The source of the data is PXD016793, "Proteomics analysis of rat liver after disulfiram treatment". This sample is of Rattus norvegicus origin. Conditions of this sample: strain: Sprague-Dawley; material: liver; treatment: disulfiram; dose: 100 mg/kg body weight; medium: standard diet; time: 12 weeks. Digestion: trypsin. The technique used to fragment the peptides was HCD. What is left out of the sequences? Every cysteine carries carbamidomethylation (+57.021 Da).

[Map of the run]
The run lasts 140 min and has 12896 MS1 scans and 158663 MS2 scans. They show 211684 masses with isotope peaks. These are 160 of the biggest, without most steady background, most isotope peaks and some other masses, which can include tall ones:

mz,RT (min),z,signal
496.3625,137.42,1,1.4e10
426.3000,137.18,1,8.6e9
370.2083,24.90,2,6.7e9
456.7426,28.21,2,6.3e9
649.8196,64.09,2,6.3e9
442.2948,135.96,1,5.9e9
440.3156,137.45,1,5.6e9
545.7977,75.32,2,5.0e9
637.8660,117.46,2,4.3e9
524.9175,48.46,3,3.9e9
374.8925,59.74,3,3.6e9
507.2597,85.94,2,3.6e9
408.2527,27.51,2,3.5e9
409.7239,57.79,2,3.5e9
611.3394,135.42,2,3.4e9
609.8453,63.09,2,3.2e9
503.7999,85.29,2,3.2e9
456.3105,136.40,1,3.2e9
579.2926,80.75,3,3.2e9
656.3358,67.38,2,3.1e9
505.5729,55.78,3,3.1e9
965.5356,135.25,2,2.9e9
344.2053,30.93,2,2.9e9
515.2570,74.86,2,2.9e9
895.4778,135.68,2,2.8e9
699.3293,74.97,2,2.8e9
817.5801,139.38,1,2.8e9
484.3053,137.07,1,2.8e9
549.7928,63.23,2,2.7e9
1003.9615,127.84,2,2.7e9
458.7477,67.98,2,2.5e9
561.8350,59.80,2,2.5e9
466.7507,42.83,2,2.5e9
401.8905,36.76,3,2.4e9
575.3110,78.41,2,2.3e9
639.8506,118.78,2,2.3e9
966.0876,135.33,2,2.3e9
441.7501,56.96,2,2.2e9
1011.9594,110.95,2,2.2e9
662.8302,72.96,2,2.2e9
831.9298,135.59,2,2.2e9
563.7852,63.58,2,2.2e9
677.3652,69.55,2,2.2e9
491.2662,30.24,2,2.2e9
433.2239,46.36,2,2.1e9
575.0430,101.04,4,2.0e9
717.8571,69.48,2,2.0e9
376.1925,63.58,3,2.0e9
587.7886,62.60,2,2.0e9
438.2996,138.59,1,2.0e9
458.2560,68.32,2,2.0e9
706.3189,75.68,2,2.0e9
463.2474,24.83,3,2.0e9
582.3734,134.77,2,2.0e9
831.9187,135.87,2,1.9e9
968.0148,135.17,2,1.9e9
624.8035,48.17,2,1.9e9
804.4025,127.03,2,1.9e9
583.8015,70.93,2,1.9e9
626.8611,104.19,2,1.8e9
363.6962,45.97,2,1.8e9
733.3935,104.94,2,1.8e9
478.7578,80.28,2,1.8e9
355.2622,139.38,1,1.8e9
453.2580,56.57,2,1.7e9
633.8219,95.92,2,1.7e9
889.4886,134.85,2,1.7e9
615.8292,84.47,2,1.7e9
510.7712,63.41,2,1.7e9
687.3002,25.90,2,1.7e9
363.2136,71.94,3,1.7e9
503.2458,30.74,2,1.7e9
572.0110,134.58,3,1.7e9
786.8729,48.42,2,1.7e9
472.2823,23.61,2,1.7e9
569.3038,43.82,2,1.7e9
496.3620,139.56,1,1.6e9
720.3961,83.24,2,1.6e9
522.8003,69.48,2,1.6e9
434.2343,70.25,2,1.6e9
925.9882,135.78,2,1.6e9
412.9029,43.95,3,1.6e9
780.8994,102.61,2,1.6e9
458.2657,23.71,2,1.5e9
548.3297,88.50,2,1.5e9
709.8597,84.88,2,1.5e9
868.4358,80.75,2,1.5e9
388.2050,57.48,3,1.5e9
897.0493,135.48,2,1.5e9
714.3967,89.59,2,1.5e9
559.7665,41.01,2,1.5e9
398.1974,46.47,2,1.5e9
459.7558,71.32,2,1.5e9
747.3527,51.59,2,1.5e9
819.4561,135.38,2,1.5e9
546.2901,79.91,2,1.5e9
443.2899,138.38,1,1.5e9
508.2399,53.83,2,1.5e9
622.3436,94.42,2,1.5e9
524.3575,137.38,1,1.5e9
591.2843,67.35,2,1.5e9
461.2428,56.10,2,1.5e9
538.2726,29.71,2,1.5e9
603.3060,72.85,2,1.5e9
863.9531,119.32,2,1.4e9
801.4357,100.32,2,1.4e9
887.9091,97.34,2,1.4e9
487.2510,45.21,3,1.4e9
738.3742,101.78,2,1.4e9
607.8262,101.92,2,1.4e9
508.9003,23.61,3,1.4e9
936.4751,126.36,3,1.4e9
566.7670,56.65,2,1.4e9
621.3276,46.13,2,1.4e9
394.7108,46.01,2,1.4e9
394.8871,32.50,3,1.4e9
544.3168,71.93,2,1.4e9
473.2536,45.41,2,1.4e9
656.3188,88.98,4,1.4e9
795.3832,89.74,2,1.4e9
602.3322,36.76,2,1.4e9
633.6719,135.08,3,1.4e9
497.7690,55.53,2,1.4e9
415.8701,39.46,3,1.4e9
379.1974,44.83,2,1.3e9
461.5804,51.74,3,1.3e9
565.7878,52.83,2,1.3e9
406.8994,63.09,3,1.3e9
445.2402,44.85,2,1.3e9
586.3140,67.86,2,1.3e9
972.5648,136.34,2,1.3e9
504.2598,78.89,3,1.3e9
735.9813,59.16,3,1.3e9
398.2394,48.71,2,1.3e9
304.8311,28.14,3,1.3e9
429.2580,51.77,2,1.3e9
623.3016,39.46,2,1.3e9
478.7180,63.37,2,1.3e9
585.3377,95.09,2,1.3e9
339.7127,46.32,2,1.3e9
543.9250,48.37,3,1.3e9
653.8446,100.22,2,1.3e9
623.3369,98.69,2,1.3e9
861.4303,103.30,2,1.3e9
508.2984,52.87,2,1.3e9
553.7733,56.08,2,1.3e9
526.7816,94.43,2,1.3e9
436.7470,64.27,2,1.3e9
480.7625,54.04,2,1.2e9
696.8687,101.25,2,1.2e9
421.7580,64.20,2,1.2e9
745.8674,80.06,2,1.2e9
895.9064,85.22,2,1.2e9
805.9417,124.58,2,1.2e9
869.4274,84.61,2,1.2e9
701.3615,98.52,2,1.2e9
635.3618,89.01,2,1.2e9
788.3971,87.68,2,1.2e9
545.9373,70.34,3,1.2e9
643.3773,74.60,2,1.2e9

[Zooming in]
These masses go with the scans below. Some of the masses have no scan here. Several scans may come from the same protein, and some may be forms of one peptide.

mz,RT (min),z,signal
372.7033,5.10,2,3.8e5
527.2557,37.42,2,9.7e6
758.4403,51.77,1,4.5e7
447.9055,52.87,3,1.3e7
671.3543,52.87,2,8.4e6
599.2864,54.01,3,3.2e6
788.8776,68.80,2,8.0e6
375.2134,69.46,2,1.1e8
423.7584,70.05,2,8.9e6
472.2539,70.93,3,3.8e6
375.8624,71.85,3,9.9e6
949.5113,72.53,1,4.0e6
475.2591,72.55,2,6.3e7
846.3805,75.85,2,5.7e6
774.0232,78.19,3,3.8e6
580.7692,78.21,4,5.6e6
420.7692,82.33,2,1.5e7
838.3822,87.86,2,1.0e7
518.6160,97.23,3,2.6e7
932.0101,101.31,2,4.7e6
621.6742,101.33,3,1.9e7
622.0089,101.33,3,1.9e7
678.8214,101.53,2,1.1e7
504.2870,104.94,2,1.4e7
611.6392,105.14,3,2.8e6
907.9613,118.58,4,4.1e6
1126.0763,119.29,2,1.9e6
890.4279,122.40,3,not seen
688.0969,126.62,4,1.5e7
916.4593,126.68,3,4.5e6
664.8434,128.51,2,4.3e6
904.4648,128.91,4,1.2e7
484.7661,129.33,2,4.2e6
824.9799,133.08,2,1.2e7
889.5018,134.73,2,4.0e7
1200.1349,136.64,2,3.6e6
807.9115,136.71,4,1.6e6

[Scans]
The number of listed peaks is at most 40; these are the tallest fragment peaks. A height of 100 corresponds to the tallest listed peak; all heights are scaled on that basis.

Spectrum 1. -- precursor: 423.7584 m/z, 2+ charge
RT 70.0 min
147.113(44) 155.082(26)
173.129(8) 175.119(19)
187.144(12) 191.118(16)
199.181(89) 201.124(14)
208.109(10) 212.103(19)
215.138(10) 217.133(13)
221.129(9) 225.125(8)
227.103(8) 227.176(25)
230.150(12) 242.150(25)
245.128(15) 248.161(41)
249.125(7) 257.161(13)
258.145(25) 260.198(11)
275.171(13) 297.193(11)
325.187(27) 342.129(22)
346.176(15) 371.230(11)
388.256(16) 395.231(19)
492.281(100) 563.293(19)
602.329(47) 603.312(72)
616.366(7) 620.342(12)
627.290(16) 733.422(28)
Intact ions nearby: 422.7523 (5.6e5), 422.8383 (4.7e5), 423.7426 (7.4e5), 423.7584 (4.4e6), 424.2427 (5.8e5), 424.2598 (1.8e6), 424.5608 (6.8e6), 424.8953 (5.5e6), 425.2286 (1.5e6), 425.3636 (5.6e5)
Best hit: ILQPFTK
Confidence in the match: 98%
Protein: Sodium/nucleoside cotransporter 2 (Slc28a2, Q62773)
Fragment annotation: 147.113 y1+ | 248.161 y2+ | 395.231 y3+ | 492.281 y4+ | 620.342 y5+ | 733.422 y6+ | 227.176 b2+ | 230.150 y2-H2O+ | 602.329 y5-H2O+ | 603.312 y5-NH3+ | 199.181 a2+ | 217.133 internal-PF-CO | 221.129 internal-FT-CO | 242.150 internal-LQ | 245.128 internal-PF | 249.125 internal-FT | 346.176 internal-PFT

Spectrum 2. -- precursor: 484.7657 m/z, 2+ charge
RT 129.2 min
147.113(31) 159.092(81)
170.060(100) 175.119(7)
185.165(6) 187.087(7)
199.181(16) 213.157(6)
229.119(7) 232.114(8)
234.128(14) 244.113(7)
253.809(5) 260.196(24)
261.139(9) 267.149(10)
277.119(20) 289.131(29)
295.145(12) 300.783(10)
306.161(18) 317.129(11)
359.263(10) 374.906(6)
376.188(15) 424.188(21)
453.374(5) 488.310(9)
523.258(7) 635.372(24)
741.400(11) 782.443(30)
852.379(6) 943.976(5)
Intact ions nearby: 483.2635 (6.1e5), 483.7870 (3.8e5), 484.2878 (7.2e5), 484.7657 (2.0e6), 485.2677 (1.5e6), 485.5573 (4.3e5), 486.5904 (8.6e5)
Best hit: WFFEVLK
Confidence in the match: 99%
Protein: TLC domain containing 4 (Tlcd4, D4AAE5)
Fragment annotation: 147.113 y1+ | 260.196 y2+ | 359.263 y3+ | 488.310 y4+ | 635.372 y5+ | 782.443 y6+ | 306.161 a2+ | 376.188 internal-FEV | 424.188 internal-FFE | 523.258 internal-FFEV | 159.092 Imm-W

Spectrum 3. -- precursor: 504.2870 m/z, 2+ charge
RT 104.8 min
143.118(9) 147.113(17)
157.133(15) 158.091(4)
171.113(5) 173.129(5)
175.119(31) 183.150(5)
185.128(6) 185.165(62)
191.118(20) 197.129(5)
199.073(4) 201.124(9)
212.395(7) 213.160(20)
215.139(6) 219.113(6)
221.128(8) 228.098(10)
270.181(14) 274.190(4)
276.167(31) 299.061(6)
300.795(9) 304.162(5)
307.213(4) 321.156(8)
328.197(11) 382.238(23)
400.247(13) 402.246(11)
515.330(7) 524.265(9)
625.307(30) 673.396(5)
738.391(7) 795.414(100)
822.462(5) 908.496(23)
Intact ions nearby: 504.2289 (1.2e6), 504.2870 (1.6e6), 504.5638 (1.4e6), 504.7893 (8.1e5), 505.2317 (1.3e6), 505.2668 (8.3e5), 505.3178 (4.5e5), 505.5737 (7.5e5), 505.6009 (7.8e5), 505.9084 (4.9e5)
Best hit: VLGITWYR
Confidence in the match: 99%
Protein: Dehydrogenase/reductase (SDR family) member 7 (Dhrs7l1, Q6I7R1)
Fragment annotation: 175.119 y1+ | 524.265 y3+ | 625.307 y4+ | 738.391 y5+ | 795.414 y6+ | 908.496 y7+ | 213.160 b2+ | 270.181 b3+ | 158.091 y1-NH3+ | 321.156 y2-NH3+ | 185.165 a2+ | 143.118 internal-LG-CO | 171.113 internal-LG | 197.129 internal-IT-H2O | 215.139 internal-IT

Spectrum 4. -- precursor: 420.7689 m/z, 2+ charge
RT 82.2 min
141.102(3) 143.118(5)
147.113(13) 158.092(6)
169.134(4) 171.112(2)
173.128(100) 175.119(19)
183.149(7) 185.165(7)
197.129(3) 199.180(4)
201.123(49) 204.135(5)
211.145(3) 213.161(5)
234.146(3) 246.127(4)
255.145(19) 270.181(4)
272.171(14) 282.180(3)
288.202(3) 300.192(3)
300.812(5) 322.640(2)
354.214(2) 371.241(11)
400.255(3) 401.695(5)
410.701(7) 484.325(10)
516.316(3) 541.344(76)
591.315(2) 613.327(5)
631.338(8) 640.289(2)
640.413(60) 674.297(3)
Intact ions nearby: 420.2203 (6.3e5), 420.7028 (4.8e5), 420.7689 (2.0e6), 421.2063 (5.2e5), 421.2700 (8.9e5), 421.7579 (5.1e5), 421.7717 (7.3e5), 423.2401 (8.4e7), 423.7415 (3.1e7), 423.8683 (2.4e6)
Best hit: SLVGIVPR
Confidence in the match: 99%
Protein: Dehydrogenase/reductase (SDR family) member 7 (Dhrs7l1, Q6I7R1)
Fragment annotation: 175.119 y1+ | 272.171 y2+ | 371.241 y3+ | 484.325 y4+ | 541.344 y5+ | 640.413 y6+ | 201.123 b2+ | 300.192 b3+ | 158.092 y1-NH3+ | 255.145 y2-NH3+ | 354.214 y3-NH3+ | 282.180 b3-H2O+ | 173.128 a2+ | 143.118 internal-GI-CO | 169.134 internal-VP-CO | 171.112 internal-GI | 185.165 internal-LV-CO | 197.129 internal-VP | 213.161 internal-LV | 270.181 internal-LVG

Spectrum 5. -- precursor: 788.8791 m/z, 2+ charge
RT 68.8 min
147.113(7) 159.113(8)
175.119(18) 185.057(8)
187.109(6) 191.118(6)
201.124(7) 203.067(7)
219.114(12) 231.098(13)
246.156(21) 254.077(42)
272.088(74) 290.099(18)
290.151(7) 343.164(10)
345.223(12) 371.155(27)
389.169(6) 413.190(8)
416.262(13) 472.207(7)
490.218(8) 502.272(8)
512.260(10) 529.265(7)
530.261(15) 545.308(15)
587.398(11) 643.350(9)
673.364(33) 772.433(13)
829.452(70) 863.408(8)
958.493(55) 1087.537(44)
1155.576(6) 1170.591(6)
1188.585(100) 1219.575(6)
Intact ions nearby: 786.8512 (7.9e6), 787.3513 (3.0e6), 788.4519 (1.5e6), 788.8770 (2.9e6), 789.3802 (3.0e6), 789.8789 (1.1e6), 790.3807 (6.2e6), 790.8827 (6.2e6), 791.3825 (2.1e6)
Best hit: DSSVTEEGVQEAVAR
Confidence in the match: 99%
Protein: Malonyl-CoA-acyl carrier protein transacylase (Mcat, D3ZPF2)
Fragment annotation: 175.119 y1+ | 246.156 y2+ | 345.223 y3+ | 416.262 y4+ | 545.308 y5+ | 673.364 y6+ | 772.433 y7+ | 829.452 y8+ | 958.493 y9+ | 1087.537 y10+ | 1188.585 y11+ | 203.067 b2+ | 290.099 b3+ | 389.169 b4+ | 490.218 b5+ | 185.057 b2-H2O+ | 272.088 b3-H2O+ | 371.155 b4-H2O+ | 472.207 b5-H2O+ | 159.113 internal-SV-CO | 187.109 internal-SV | 201.124 internal-VT | 231.098 internal-TE

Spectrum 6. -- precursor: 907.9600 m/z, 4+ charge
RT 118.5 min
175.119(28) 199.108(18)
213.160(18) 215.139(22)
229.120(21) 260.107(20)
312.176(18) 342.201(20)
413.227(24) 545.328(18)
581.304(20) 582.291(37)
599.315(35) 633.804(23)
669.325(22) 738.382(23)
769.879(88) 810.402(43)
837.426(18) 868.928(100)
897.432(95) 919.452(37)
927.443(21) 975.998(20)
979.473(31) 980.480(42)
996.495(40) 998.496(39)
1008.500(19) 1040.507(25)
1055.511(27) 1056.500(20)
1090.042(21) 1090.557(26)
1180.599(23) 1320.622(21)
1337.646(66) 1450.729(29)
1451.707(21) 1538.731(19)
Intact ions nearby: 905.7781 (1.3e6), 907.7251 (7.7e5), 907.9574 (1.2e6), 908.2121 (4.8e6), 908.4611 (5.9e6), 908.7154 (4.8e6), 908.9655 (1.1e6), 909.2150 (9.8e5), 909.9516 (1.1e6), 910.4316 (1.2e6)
Best hit: GTGNLGVQEAAGPGGALVELTPTPGGM(+15.99)ALVSPYHTHR
Confidence in the match: 99%
Protein: Similar to human chromosome 1 open reading frame 50 (C5h1orf50, D4A7G9)
Fragment annotation: 175.119 y1+ | 312.176 y2+ | 413.227 y3+ | 810.402 y6+ | 897.432 y7+ | 996.495 y8+ | 1180.599 y10+ | 1538.731 y14+ | 769.879 y14++ | 868.928 y16++ | 919.452 y17++ | 975.998 y18++ | 1040.507 y19++ | 1090.042 y20++ | 1451.707 y29++ | 599.315 b7+ | 927.443 b10+ | 998.496 b11+ | 1055.511 b12+ | 1337.646 b16+ | 1450.729 b17+ | 979.473 y8-NH3+ | 581.304 b7-H2O+ | 582.291 b7-NH3+ | 980.480 b11-H2O+ | 1320.622 b16-NH3+ | 199.108 internal-TP | 213.160 internal-LV | 215.139 internal-LT | 229.120 internal-VE | 342.201 internal-LVE

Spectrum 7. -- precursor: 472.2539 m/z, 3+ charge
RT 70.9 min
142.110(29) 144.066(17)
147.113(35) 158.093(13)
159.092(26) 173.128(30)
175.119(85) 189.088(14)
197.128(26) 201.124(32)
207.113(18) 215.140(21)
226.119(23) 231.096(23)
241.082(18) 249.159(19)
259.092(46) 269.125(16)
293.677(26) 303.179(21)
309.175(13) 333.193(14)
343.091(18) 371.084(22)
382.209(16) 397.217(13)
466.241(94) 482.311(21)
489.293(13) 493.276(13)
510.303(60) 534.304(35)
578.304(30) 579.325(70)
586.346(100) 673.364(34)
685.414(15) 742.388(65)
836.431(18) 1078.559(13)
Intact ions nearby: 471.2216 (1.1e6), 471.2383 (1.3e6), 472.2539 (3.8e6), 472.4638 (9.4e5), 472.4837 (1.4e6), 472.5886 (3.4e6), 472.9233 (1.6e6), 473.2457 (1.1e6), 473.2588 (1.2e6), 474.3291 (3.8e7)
Best hit: KPGNIYYLYQR
Confidence in the match: 99%
Protein: Similar to human chromosome 1 open reading frame 50 (C5h1orf50, D4A7G9)
Fragment annotation: 175.119 y1+ | 303.179 y2+ | 466.241 y3+ | 579.325 y4+ | 742.388 y5+ | 397.217 b4+ | 510.303 b5+ | 673.364 b6+ | 836.431 b7+ | 158.093 y1-NH3+ | 493.276 b5-NH3+ | 482.311 a5+ | 269.125 internal-PGN | 382.209 internal-PGNI

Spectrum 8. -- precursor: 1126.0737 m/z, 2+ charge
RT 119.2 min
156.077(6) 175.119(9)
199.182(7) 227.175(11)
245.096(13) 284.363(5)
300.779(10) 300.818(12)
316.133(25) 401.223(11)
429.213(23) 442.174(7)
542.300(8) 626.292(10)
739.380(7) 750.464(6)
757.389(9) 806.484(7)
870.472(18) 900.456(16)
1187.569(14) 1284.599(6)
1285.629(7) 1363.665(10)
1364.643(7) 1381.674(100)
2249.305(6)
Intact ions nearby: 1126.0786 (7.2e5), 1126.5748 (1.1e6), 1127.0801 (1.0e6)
Best hit: LLSQPM(+15.99)ALPPGTEPTFQGLTH
Confidence in the match: 90%
Protein: Similar to human chromosome 1 open reading frame 50 (C5h1orf50, D4A7G9)
Fragment annotation: 156.077 y1+ | 900.456 y8+ | 1187.569 y11+ | 1381.674 y13+ | 227.175 b2+ | 757.389 b7+ | 870.472 b8+ | 1363.665 y13-H2O+ | 1364.643 y13-NH3+ | 739.380 b7-H2O+ | 199.182 a2+ | 245.096 internal-PM(+15.99) | 316.133 internal-PM(+15.99)A | 429.213 internal-PM(+15.99)AL

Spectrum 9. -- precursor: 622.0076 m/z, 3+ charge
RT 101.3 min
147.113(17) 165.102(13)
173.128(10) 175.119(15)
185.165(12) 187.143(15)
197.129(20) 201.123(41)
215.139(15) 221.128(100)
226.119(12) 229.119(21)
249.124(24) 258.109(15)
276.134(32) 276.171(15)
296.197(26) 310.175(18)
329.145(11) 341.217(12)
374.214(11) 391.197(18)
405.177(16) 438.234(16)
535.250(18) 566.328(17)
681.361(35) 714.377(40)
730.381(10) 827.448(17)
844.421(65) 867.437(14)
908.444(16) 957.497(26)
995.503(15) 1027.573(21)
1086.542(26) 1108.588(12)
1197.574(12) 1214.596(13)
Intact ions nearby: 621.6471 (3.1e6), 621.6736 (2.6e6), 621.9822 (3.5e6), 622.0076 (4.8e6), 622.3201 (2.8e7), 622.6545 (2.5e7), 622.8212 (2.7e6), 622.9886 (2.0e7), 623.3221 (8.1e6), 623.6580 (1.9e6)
Best hit: LTVIAEQIQHLQDQAR with an M+1 precursor
Confidence in the match: 90%
Protein: Similar to human chromosome 1 open reading frame 50 (C5h1orf50, D4A7G9)
Fragment annotation: 175.119 y1+ | 374.214 y3+ | 730.381 y6+ | 867.437 y7+ | 995.503 y8+ | 1108.588 y9+ | 215.139 b2+ | 197.129 b2-H2O+ | 296.197 b3-H2O+ | 187.143 a2+

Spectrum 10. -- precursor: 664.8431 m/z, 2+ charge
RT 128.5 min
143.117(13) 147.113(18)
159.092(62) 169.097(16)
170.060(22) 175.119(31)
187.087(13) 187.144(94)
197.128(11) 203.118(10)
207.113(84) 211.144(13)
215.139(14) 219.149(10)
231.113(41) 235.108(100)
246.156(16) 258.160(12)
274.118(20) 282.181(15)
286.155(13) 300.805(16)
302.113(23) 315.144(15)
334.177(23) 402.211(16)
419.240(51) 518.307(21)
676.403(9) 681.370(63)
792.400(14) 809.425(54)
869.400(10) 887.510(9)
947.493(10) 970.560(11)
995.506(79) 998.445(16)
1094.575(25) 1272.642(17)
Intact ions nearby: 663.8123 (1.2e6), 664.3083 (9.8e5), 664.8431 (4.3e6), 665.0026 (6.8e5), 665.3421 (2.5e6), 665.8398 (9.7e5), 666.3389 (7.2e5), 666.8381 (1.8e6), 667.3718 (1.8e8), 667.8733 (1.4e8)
Best hit: AYVWQYVPFR
Confidence in the match: 99%
Protein: Dehydrogenase/reductase (SDR family) member 7 (Dhrs7l1, Q6I7R1)
Fragment annotation: 175.119 y1+ | 419.240 y3+ | 518.307 y4+ | 681.370 y5+ | 809.425 y6+ | 995.506 y7+ | 1094.575 y8+ | 235.108 b2+ | 334.177 b3+ | 402.211 y3-NH3+ | 792.400 y6-NH3+ | 207.113 a2+ | 197.128 internal-VP | 258.160 internal-VW-CO | 286.155 internal-VW | 315.144 internal-WQ | 159.092 Imm-W

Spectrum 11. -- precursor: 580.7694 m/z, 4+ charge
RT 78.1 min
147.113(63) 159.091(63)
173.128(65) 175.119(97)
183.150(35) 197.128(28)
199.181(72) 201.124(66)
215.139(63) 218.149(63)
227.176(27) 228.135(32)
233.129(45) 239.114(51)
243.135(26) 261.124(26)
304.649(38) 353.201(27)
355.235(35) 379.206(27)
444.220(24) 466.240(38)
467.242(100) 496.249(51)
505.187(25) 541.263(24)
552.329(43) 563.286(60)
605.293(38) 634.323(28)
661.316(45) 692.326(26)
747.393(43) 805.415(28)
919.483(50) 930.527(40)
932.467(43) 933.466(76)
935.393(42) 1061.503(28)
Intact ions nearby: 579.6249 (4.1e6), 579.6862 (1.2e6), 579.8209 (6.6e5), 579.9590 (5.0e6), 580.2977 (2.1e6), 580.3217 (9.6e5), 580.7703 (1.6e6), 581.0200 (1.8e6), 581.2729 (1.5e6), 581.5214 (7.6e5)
Best hit: LQHDMSWTPYEDVEKQDAK
Confidence in the match: 90%
Protein: Similar to human chromosome 1 open reading frame 50 (C5h1orf50, D4A7G9)
Fragment annotation: 147.113 y1+ | 218.149 y2+ | 932.467 y8+ | 1061.503 y9+ | 661.316 y11++ | 379.206 b3+ | 201.124 y2-NH3+ | 159.091 Imm-W

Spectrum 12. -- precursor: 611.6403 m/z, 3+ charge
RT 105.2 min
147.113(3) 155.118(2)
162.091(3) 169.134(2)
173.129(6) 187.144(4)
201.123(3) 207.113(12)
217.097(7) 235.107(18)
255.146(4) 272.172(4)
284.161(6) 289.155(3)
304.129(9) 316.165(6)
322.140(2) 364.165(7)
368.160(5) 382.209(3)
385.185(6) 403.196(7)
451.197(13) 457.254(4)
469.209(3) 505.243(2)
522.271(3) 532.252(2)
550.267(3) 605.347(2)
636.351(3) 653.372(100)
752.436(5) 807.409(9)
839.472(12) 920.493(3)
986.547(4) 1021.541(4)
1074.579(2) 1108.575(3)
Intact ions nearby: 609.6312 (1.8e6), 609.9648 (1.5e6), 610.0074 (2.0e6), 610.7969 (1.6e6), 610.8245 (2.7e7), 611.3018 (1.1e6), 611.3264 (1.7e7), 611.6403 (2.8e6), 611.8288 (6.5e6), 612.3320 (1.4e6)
Best hit: no peptide assigned

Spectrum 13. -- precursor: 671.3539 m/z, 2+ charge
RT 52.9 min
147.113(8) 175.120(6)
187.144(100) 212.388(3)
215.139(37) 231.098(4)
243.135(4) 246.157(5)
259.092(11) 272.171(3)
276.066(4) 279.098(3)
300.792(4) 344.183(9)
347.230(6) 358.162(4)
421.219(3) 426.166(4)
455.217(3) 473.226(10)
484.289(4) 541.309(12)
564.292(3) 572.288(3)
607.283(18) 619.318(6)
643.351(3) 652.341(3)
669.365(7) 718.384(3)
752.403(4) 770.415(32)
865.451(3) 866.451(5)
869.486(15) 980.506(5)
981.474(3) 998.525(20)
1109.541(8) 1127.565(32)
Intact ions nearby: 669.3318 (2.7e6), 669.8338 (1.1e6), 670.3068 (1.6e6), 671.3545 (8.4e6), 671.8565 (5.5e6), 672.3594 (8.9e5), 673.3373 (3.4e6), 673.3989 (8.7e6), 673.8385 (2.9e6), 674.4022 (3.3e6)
Best hit: TLEEVTQGHSLK
Confidence in the match: 99%
Protein: Sodium/nucleoside cotransporter 2 (Slc28a2, Q62773)
Fragment annotation: 147.113 y1+ | 347.230 y3+ | 484.289 y4+ | 541.309 y5+ | 669.365 y6+ | 770.415 y7+ | 869.486 y8+ | 998.525 y9+ | 1127.565 y10+ | 564.292 y10++ | 215.139 b2+ | 344.183 b3+ | 473.226 b4+ | 572.288 b5+ | 652.341 y6-NH3+ | 752.403 y7-H2O+ | 980.506 y9-H2O+ | 1109.541 y10-H2O+ | 455.217 b4-H2O+ | 187.144 a2+ | 231.098 internal-EE-CO | 243.135 internal-LE | 259.092 internal-EE | 358.162 internal-EEV

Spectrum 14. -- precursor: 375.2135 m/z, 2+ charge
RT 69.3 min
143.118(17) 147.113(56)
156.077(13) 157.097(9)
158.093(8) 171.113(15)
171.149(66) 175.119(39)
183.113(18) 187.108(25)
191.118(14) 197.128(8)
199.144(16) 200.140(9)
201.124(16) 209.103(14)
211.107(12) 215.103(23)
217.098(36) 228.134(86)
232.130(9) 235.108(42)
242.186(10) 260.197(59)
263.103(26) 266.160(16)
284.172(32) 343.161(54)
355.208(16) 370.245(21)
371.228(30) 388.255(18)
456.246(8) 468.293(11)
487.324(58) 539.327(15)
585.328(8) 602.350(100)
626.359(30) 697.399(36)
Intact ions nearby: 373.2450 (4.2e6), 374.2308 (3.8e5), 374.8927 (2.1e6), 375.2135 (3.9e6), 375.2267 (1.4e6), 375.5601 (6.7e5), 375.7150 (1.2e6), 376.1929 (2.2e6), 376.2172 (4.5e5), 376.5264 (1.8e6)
Best hit: VAGDIFK
Confidence in the match: 35%
Alternatives: none of these, 65%
Protein: Sodium-dependent phosphate transport protein 2A (Slc34a1, Q06496), if the peptide is right
Fragment annotation: 147.113 y1+ | 171.113 b2+ | 228.134 b3+ | 343.161 b4+ | 456.246 b5+ | 143.118 a2+ | 200.140 a3+
Apparently also in the isolation window: VVAGVASALAHK (3+, m/z 374.89): 199.144 b2+ | 284.172 y2+ | 355.208 y3+ | 468.293 y4+ | 539.327 y5+ | 626.359 y6+ | 697.399 y7+

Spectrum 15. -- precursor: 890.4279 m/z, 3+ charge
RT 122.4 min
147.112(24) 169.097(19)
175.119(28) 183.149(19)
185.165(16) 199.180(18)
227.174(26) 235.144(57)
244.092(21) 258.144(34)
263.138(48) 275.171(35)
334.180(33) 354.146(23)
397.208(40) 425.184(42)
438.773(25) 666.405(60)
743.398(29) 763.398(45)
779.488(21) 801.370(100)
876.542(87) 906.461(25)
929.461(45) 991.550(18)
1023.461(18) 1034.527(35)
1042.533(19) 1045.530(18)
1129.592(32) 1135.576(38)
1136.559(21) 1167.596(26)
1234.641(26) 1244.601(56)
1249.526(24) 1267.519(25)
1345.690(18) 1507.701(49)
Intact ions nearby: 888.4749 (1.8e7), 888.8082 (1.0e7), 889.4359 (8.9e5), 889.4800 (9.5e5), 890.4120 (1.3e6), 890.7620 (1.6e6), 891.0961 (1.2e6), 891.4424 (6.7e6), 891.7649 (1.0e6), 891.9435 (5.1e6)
Best hit: EDPAYLHYYDPAGGEDPLGAIHLR
Confidence in the match: 90%
Protein: Pleckstrin (Plek, Q4KM33)
Fragment annotation: 175.119 y1+ | 666.405 y6+ | 779.488 y7+ | 876.542 y8+ | 438.773 y8++ | 1234.641 y12+ | 1267.519 b10+ | 1249.526 b10-H2O+ | 244.092 internal-GGE

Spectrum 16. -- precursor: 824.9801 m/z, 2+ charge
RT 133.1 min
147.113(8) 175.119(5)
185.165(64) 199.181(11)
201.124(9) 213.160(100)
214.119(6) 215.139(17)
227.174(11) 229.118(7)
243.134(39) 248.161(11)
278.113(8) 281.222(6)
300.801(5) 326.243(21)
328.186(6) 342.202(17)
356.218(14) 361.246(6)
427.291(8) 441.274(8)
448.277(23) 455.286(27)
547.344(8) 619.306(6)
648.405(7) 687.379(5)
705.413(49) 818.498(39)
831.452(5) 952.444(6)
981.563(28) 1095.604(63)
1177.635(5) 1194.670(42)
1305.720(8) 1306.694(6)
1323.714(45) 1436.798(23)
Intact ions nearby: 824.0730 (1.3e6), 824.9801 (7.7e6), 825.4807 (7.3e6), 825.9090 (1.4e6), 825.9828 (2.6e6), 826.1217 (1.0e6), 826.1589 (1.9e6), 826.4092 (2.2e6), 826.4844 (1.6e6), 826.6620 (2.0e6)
Best hit: VLIEVNYLGTVSLTK
Confidence in the match: 99%
Protein: Dehydrogenase/reductase (SDR family) member 7 (Dhrs7l1, Q6I7R1)
Fragment annotation: 147.113 y1+ | 248.161 y2+ | 361.246 y3+ | 448.277 y4+ | 547.344 y5+ | 705.413 y7+ | 818.498 y8+ | 981.563 y9+ | 1095.604 y10+ | 1194.670 y11+ | 1323.714 y12+ | 1436.798 y13+ | 213.160 b2+ | 326.243 b3+ | 455.286 b4+ | 1306.694 y12-NH3+ | 185.165 a2+ | 427.291 a4+ | 199.181 internal-LI-CO | 201.124 internal-TV | 214.119 internal-VN | 215.139 internal-LT | 227.174 internal-LI | 229.118 internal-EV | 243.134 internal-IE | 278.113 internal-NY | 342.202 internal-IEV | 356.218 internal-LIE

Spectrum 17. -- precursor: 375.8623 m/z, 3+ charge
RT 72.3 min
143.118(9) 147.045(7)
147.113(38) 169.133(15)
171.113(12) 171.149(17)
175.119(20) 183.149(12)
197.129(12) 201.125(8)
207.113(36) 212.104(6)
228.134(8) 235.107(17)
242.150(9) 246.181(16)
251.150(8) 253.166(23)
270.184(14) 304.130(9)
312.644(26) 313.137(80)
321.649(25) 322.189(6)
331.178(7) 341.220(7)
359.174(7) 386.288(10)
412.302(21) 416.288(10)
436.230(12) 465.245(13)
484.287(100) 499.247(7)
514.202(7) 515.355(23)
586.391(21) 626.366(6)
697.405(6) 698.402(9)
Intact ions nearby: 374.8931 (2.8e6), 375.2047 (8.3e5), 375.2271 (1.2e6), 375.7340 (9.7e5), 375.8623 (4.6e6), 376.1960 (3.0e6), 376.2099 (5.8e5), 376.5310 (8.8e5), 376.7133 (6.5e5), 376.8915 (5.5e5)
Best hit: unidentified

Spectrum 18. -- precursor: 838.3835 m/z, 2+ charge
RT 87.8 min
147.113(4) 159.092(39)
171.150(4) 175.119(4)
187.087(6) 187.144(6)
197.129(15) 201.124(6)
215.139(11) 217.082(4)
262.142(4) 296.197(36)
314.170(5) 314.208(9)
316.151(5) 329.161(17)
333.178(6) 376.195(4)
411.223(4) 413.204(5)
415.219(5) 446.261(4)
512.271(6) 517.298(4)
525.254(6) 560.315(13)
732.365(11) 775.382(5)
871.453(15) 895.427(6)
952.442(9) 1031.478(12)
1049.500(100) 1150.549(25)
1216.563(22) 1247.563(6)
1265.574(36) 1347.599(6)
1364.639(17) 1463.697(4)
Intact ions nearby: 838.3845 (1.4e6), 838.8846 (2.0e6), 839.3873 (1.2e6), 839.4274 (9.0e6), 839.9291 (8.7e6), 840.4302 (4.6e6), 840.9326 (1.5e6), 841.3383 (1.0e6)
Best hit: AAWMGQCPEQALADK
Confidence in the match: 99%
Protein: Dehydrogenase/reductase (SDR family) member 7 (Dhrs7l1, Q6I7R1)
Fragment annotation: 147.113 y1+ | 262.142 y2+ | 333.178 y3+ | 446.261 y4+ | 517.298 y5+ | 871.453 y8+ | 1031.478 y9+ | 1216.563 y11+ | 1347.599 y12+ | 329.161 b3+ | 316.151 y3-NH3+ | 159.092 Imm-W

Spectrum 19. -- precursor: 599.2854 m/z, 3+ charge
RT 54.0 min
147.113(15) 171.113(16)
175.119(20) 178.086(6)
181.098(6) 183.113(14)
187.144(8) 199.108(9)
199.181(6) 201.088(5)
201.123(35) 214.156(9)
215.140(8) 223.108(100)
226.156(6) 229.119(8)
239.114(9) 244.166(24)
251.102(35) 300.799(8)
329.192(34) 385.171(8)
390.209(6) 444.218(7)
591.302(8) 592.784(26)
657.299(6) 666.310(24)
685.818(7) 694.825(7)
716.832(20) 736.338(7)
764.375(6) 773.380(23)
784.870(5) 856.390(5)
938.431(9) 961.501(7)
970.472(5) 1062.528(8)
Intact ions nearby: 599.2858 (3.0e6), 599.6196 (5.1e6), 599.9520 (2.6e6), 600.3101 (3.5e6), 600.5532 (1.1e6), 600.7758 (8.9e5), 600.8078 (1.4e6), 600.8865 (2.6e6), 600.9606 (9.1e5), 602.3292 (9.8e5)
Best hit: SYLTPVRDEESESQR
Confidence in the match: 80%
Alternatives: none of these, 20%
Protein: Protein phosphatase 1 regulatory subunit 12A (Ppp1r12a, Q10728), if the peptide is right
Fragment annotation: 175.119 y1+ | 390.209 y3+ | 666.310 y11++ | 716.832 y12++ | 773.380 y13++ | 251.102 b2+ | 657.299 y11-H2O++ | 764.375 y13-H2O++ | 694.825 b12-H2O++ | 223.108 a2+ | 171.113 internal-TP-CO | 181.098 internal-TP-H2O | 187.144 internal-LT-CO | 199.108 internal-TP | 215.140 internal-LT

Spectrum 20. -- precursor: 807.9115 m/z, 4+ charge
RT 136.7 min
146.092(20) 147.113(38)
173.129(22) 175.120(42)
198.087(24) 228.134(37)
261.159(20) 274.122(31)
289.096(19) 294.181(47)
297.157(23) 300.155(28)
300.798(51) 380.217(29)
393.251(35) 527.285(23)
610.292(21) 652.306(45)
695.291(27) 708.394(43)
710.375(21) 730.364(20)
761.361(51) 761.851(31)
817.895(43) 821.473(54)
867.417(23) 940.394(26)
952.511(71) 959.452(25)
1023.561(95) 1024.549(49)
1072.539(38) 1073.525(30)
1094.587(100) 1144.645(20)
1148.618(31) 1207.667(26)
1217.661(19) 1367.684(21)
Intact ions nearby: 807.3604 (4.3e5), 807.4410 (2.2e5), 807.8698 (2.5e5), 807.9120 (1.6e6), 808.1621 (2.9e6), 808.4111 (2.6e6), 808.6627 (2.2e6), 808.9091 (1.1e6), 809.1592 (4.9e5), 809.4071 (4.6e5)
Best hit: HLEEHVDVLM(+15.99)TSNIVQCLAAMLDTVVFK
Confidence in the match: 99%
Protein: Proteasome (Prosome, macropain) 26S subunit, non-ATPase, 14 (Psmd14, A0A0G2JZJ1)
Fragment annotation: 147.113 y1+ | 294.181 y2+ | 393.251 y3+ | 708.394 y6+ | 821.473 y7+ | 952.511 y8+ | 1023.561 y9+ | 1094.587 y10+ | 1207.667 y11+ | 1367.684 y12+ | 959.452 b8+ | 1072.539 b9+ | 610.292 b10++ | 761.361 b13++ | 817.895 b14++ | 867.417 b15++ | 228.134 internal-NI | 274.122 internal-CL | 289.096 internal-QC

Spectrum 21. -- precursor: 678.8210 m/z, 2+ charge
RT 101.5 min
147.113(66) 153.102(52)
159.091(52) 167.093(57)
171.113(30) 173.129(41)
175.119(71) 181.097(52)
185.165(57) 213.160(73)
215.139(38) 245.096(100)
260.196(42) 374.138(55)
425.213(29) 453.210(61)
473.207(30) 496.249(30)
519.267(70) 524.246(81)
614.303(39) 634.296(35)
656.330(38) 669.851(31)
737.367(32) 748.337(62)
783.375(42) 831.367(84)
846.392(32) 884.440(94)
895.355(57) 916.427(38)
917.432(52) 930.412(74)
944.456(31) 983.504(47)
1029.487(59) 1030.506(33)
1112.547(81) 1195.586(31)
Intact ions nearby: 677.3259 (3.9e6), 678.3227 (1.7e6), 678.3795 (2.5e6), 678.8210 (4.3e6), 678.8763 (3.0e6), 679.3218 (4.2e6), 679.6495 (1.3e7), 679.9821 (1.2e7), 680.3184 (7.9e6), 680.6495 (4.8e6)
Best hit: PM(+15.99)EVFMCSVLK
Confidence in the match: 85%
Alternatives: P(+15.99)MEVFMCSVLK, 10%
Too few site-determining ions to place the modification firmly.
Protein: small monomeric GTPase (Sar1a, A0A8I5ZTV6)
Fragment annotation (top candidate): 147.113 y1+ | 260.196 y2+ | 737.367 y6+ | 884.440 y7+ | 983.504 y8+ | 1112.547 y9+ | 245.096 b2+ | 374.138 b3+ | 473.207 b4+ | 1195.586 y10-CH4SO+ | 181.097 b2-CH4SO+

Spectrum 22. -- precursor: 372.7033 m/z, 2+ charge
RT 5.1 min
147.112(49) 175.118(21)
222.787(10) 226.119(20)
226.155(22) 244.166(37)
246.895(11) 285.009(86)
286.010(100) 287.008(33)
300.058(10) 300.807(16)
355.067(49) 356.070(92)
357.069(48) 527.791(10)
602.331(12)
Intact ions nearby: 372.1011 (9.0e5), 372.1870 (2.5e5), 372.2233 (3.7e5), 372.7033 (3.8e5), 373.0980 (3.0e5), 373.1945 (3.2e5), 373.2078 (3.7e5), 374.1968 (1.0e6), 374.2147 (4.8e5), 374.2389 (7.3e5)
Best hit: unassigned

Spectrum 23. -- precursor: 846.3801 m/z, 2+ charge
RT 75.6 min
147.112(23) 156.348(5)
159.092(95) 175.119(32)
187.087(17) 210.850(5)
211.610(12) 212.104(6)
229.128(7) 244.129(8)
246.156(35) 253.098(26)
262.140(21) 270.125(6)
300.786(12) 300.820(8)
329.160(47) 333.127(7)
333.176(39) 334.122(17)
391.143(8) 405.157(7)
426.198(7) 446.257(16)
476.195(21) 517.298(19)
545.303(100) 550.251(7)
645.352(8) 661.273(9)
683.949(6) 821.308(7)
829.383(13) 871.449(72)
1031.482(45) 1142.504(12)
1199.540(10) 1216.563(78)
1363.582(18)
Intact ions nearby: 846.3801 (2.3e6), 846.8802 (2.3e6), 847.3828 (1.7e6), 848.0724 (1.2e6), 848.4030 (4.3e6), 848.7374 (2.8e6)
Compared with scan 18, the neutral mass is about 15.99 Da heavier. Shared peaks include scan 18's y1+, y2+, y3+, y4+, y5+, y8+, y9+ and y11+. Moved by the same mass: that scan's y12+ to 1363.582.
Best hit: AAWM(+15.99)GQCPEQALADK
Confidence in the match: 99%
Protein: Dehydrogenase/reductase (SDR family) member 7 (Dhrs7l1, Q6I7R1)
Fragment annotation: 147.112 y1+ | 262.140 y2+ | 333.176 y3+ | 446.257 y4+ | 517.298 y5+ | 645.352 y6+ | 871.449 y8+ | 1031.482 y9+ | 1216.563 y11+ | 1363.582 y12+ | 329.160 b3+ | 476.195 b4+ | 661.273 b6+ | 821.308 b7+ | 244.129 y2-H2O+ | 1142.504 y10-NH3+ | 1199.540 y11-NH3+ | 334.122 internal-WM(+15.99) | 391.143 internal-WM(+15.99)G | 405.157 internal-AWM(+15.99) | 426.198 internal-PEQA | 159.092 Imm-W

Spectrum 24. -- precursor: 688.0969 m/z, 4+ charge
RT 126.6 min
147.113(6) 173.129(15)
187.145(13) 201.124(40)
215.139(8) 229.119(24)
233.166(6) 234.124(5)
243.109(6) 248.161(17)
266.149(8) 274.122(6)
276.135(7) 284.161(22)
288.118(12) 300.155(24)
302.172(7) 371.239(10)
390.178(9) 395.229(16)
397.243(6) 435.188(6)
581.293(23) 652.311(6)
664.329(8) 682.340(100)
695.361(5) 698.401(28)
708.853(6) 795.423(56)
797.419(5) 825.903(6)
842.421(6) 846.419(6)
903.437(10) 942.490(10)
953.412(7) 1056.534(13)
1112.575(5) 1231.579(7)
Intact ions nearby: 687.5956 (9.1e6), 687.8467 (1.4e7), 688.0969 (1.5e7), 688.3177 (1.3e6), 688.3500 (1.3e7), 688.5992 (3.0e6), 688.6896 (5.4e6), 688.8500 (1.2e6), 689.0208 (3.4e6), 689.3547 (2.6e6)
Best hit: LSTICPGHVHSNIFQNFITGEFTK with an M+2 precursor
Confidence in the match: 99%
Protein: a variant or close relative of Dehydrogenase/reductase (SDR family) member 7 (Dhrs7l1, Q6I7R1)
Fragment annotation: 147.113 y1+ | 248.161 y2+ | 395.229 y3+ | 581.293 y5+ | 682.340 y6+ | 795.423 y7+ | 942.490 y8+ | 1056.534 y9+ | 201.124 b2+ | 302.172 b3+ | 652.311 b12++ | 708.853 b13++ | 846.419 b15++ | 903.437 b16++ | 664.329 y6-H2O+ | 284.161 b3-H2O+ | 397.243 b4-H2O+ | 173.129 a2+ | 187.145 internal-TI-CO | 215.139 internal-TI | 243.109 internal-QN | 274.122 internal-IC | 276.135 internal-FQ | 288.118 internal-TGE | 390.178 internal-FQN | 435.188 internal-TGEF

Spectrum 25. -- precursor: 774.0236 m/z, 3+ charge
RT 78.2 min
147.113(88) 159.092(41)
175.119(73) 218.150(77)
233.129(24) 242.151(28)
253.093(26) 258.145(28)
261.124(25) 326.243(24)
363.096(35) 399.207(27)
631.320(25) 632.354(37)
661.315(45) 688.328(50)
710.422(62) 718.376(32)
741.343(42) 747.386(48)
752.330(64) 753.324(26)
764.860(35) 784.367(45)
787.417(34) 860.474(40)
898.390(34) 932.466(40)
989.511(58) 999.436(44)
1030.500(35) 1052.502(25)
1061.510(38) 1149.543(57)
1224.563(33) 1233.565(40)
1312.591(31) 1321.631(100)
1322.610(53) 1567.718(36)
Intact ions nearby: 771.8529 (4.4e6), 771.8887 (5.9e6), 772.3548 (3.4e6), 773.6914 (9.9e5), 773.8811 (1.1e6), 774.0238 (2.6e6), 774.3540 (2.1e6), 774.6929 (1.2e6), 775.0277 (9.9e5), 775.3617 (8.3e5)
The same neutral mass as scan 11, in a different charge state and at about the same time. The peaks in common include that scan's y1+, y2+, y8+, y9+ and y11++.
Best hit: LQHDMSWTPYEDVEKQDAK
Confidence in the match: 99%
Protein: Similar to human chromosome 1 open reading frame 50 (C5h1orf50, D4A7G9)
Fragment annotation: 147.113 y1+ | 218.150 y2+ | 718.376 y6+ | 932.466 y8+ | 1061.510 y9+ | 1224.563 y10+ | 1321.631 y11+ | 661.315 y11++ | 242.151 b2+ | 898.390 b7+ | 999.436 b8+ | 159.092 Imm-W

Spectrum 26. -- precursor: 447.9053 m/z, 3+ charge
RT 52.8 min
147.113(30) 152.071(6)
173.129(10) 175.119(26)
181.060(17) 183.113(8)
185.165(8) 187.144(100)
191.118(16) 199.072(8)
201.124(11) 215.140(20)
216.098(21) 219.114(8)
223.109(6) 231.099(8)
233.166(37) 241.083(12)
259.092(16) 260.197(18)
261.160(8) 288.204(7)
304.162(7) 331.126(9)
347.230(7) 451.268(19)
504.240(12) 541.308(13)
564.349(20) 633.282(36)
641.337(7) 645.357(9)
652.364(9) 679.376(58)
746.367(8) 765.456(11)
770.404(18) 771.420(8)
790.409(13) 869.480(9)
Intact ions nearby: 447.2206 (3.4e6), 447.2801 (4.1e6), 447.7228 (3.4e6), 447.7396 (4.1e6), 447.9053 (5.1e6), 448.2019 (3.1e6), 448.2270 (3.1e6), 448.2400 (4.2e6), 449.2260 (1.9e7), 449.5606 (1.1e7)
Same neutral mass as scan 13, in a different charge state and at about the same time. The peaks in common include that scan's b2+, y1+, y3+, y5+, y7+ and y8+.
Best hit: TLEEVTQGHSLK
Confidence in the match: 99%
Protein: Sodium/nucleoside cotransporter 2 (Slc28a2, Q62773)
Fragment annotation: 147.113 y1+ | 260.197 y2+ | 347.230 y3+ | 541.308 y5+ | 770.404 y7+ | 869.480 y8+ | 215.140 b2+ | 187.144 a2+

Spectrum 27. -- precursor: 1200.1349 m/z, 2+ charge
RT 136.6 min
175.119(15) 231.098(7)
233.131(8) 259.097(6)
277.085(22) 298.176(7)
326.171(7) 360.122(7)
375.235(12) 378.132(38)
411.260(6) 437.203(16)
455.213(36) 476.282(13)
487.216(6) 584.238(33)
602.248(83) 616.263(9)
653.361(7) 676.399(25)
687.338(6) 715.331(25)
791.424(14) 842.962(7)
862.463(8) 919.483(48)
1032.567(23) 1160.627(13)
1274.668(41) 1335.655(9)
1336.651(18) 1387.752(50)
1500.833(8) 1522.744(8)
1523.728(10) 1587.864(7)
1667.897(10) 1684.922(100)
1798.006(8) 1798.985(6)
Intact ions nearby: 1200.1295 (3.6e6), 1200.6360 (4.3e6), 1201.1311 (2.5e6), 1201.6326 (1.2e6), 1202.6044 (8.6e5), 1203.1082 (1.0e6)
Best hit: (-17.03)-QLTEM(+15.99)LPSILNQLGADSLTSLR
Confidence in the match: 99%
Protein: Transcription factor BTF3 (Btf3, A6I541)
Fragment annotation: 175.119 y1+ | 375.235 y3+ | 476.282 y4+ | 676.399 y6+ | 791.424 y7+ | 862.463 y8+ | 919.483 y9+ | 1032.567 y10+ | 1160.627 y11+ | 1274.668 y12+ | 1387.752 y13+ | 1500.833 y14+ | 1587.864 y15+ | 1684.922 y16+ | 842.962 y16++ | 1798.006 y17+ | 326.171 b3+ | 455.213 b4+ | 602.248 b5+ | 715.331 b6+ | 1667.897 y16-NH3+ | 437.203 b4-H2O+ | 584.238 b5-H2O+ | 298.176 a3+ | 687.338 a6+ | 231.098 internal-TE | 277.085 internal-EM(+15.99) | 360.122 internal-TEM(+15.99)-H2O | 378.132 internal-TEM(+15.99) | 411.260 internal-LPSI | 653.361 internal-PSILNQ

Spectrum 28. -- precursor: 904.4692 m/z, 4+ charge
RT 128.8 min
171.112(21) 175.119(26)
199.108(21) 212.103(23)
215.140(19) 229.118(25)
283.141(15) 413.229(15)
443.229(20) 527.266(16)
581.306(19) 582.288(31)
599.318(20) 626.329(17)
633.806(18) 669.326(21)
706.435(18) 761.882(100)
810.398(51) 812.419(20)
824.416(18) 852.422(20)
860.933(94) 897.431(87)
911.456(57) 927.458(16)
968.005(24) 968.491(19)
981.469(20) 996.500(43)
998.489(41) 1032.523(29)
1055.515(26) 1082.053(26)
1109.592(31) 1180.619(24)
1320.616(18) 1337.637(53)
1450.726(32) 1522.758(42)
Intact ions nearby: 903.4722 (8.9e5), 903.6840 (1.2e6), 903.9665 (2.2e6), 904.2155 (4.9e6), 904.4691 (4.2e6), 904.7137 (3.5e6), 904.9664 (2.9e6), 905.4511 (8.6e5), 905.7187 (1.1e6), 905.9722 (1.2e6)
Best hit: GTGNLGVQEAAGPGGALVELTPTPGGMALVSPYHTHR with an M+2 precursor
Confidence in the match: 90%
Protein: Similar to human chromosome 1 open reading frame 50 (C5h1orf50, D4A7G9)
Fragment annotation: 175.119 y1+ | 413.229 y3+ | 810.398 y6+ | 897.431 y7+ | 996.500 y8+ | 1109.592 y9+ | 1180.619 y10+ | 1522.758 y14+ | 761.882 y14++ | 812.419 y15++ | 860.933 y16++ | 911.456 y17++ | 968.005 y18++ | 1032.523 y19++ | 1082.053 y20++ | 443.229 b5+ | 599.318 b7+ | 927.458 b10+ | 998.489 b11+ | 1055.515 b12+ | 1337.637 b16+ | 1450.726 b17+ | 852.422 y16-NH3++ | 581.306 b7-H2O+ | 582.288 b7-NH3+ | 981.469 b11-NH3+ | 1320.616 b16-NH3+ | 171.112 internal-LG | 199.108 internal-TP | 212.103 internal-GPG | 215.140 internal-LT | 229.118 internal-VE | 283.141 internal-AGPG | 527.266 internal-PGGMAL

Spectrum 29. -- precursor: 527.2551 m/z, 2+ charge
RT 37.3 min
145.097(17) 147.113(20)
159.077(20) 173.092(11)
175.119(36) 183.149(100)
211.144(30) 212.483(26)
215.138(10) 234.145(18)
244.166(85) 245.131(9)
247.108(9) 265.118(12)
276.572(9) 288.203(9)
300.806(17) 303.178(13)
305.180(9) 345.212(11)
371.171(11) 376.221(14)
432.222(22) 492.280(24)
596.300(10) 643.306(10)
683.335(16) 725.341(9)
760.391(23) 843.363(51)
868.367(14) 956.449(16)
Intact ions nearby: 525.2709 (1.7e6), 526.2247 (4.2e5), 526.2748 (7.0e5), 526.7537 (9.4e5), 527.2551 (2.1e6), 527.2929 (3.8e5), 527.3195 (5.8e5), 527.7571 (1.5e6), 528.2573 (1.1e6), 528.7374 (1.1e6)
Best hit: PLCSGYAASK
Confidence in the match: 99%
Protein: Dehydrogenase/reductase (SDR family) member 7 (Dhrs7l1, Q6I7R1)
Fragment annotation: 147.113 y1+ | 234.145 y2+ | 305.180 y3+ | 376.221 y4+ | 596.300 y6+ | 683.335 y7+ | 843.363 y8+ | 956.449 y9+ | 211.144 b2+ | 371.171 b3+ | 183.149 a2+ | 159.077 internal-AS

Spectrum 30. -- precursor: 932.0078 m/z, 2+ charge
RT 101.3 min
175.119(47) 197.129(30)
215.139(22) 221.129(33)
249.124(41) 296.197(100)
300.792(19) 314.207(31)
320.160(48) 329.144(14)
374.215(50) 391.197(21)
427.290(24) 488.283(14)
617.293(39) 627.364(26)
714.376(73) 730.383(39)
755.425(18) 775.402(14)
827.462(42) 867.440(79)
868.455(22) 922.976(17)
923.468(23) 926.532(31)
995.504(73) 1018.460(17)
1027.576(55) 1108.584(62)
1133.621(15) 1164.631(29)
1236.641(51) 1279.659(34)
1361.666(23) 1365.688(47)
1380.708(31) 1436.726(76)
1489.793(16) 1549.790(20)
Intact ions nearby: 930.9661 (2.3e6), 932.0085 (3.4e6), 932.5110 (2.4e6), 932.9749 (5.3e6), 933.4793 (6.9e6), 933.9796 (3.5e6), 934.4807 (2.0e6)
Best hit: LTVIAEQIQHLQDQAR
Confidence in the match: 99%
Protein: Similar to human chromosome 1 open reading frame 50 (C5h1orf50, D4A7G9)
Fragment annotation: 175.119 y1+ | 374.215 y3+ | 617.293 y5+ | 730.383 y6+ | 867.440 y7+ | 995.504 y8+ | 1108.584 y9+ | 1236.641 y10+ | 1365.688 y11+ | 1436.726 y12+ | 1549.790 y13+ | 775.402 y13++ | 215.139 b2+ | 314.207 b3+ | 427.290 b4+ | 627.364 b6+ | 755.425 b7+ | 1133.621 b10+ | 1489.793 b13+ | 197.129 b2-H2O+ | 296.197 b3-H2O+ | 329.144 internal-AEQ

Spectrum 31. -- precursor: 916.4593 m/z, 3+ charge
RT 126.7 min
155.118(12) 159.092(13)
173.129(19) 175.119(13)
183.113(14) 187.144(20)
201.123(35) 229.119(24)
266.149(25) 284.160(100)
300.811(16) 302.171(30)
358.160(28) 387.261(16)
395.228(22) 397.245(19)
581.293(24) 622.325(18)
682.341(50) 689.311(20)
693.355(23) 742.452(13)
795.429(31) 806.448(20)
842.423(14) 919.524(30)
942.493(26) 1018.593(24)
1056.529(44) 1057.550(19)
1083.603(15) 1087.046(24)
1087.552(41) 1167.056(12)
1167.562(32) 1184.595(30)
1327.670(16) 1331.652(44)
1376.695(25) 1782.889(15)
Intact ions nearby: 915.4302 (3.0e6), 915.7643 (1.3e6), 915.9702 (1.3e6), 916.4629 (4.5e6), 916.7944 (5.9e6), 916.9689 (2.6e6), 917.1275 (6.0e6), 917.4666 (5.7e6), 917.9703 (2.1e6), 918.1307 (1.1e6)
Best hit: LSTICPGHVHSNIFQNFITGEFTK
Confidence in the match: 99%
Protein: a variant or close relative of Dehydrogenase/reductase (SDR family) member 7 (Dhrs7l1, Q6I7R1)
Fragment annotation: 395.228 y3+ | 581.293 y5+ | 682.341 y6+ | 795.429 y7+ | 942.493 y8+ | 1056.529 y9+ | 1184.595 y10+ | 1331.652 y11+ | 1782.889 y15+ | 1087.046 y19++ | 1167.056 y20++ | 201.123 b2+ | 302.171 b3+ | 1167.562 y10-NH3+ | 183.113 b2-H2O+ | 284.160 b3-H2O+ | 397.245 b4-H2O+ | 173.129 a2+ | 1087.552 y19++ isotope

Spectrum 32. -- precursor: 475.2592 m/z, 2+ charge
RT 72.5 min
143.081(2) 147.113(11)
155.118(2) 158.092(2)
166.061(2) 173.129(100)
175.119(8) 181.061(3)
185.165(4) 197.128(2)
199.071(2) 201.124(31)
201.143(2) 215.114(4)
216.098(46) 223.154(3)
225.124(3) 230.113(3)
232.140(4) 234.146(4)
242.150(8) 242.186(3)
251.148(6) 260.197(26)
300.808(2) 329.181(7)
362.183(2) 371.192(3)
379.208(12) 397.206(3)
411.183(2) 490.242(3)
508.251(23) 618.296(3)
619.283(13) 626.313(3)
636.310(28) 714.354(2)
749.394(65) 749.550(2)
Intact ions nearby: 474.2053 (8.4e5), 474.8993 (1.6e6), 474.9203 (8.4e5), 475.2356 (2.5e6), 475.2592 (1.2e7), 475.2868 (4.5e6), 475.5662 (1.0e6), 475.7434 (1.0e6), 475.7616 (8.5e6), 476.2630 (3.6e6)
Best hit: TVLQEFGR
Confidence in the match: 99%
Protein: Dehydrogenase/reductase (SDR family) member 7 (Dhrs7l1, Q6I7R1)
Fragment annotation: 175.119 y1+ | 232.140 y2+ | 379.208 y3+ | 508.251 y4+ | 636.310 y5+ | 749.394 y6+ | 201.124 b2+ | 158.092 y1-NH3+ | 215.114 y2-NH3+ | 362.183 y3-NH3+ | 490.242 y4-H2O+ | 618.296 y5-H2O+ | 619.283 y5-NH3+ | 173.129 a2+ | 242.150 internal-LQ | 371.192 internal-LQE

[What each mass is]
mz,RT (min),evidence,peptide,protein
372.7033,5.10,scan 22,not assigned,-
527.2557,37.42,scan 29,PLCSGYAASK,Dhrs7l1
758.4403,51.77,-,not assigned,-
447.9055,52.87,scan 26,TLEEVTQGHSLK,Slc28a2
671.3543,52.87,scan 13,TLEEVTQGHSLK,Slc28a2
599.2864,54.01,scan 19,SYLTPVRDEESESQR (uncertain),"Ppp1r12a, if the peptide is right"
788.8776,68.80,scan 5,DSSVTEEGVQEAVAR,Mcat
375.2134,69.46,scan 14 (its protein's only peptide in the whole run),VAGDIFK (only a guess),"Slc34a1, if the peptide is right (rests on one peptide)"
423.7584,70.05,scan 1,ILQPFTK,Slc28a2
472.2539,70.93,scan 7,KPGNIYYLYQR,C5h1orf50
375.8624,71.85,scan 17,not assigned,-
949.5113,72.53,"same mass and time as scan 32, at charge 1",TVLQEFGR,Dhrs7l1
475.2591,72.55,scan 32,TVLQEFGR,Dhrs7l1
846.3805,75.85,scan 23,AAWM(+15.99)GQCPEQALADK,Dhrs7l1
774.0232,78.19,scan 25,LQHDMSWTPYEDVEKQDAK,C5h1orf50
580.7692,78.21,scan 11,LQHDMSWTPYEDVEKQDAK,C5h1orf50
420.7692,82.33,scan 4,SLVGIVPR,Dhrs7l1
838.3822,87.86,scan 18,AAWMGQCPEQALADK,Dhrs7l1
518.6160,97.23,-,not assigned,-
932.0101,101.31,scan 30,LTVIAEQIQHLQDQAR,C5h1orf50
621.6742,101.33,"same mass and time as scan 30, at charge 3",LTVIAEQIQHLQDQAR,C5h1orf50
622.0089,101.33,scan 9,LTVIAEQIQHLQDQAR with an M+1 precursor,C5h1orf50
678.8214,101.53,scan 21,PM(+15.99)EVFMCSVLK (site uncertain),Sar1a
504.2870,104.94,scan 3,VLGITWYR,Dhrs7l1
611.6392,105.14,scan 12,not assigned,-
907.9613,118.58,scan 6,GTGNLGVQEAAGPGGALVELTPTPGGM(+15.99)ALVSPYHTHR,C5h1orf50
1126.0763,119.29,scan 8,LLSQPM(+15.99)ALPPGTEPTFQGLTH,C5h1orf50
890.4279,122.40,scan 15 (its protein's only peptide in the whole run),EDPAYLHYYDPAGGEDPLGAIHLR,Plek (rests on one peptide)
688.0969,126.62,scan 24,LSTICPGHVHSNIFQNFITGEFTK with an M+2 precursor,a variant or close relative of Dhrs7l1
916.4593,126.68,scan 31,LSTICPGHVHSNIFQNFITGEFTK,a variant or close relative of Dhrs7l1
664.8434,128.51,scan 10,AYVWQYVPFR,Dhrs7l1
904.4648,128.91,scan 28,GTGNLGVQEAAGPGGALVELTPTPGGMALVSPYHTHR with an M+2 precursor,C5h1orf50
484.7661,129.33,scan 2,WFFEVLK,Tlcd4
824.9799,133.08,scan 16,VLIEVNYLGTVSLTK,Dhrs7l1
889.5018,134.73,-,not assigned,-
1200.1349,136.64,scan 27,(-17.03)-QLTEM(+15.99)LPSILNQLGADSLTSLR,Btf3
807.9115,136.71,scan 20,HLEEHVDVLM(+15.99)TSNIVQCLAAMLDTVVFK,Psmd14

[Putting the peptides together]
- Scans 1, 13 and 26: 2 peptides of Sodium/nucleoside cotransporter 2 (Slc28a2, Q62773). These scans cover residues 37-48 and 60-66 of its 659 residues.
- Scans 3, 4, 10, 16, 18, 23, 24, 29, 31 and 32: 8 peptides of Dehydrogenase/reductase (SDR family) member 7 (Dhrs7l1, Q6I7R1) or of its close relatives.
- Scans 6, 7, 8, 9, 11, 25, 28 and 30: 5 peptides of Similar to human chromosome 1 open reading frame 50 (C5h1orf50, D4A7G9). These scans cover residues 13-49, 78-93, 115-125, 178-196 and 203-223 of its 223 residues.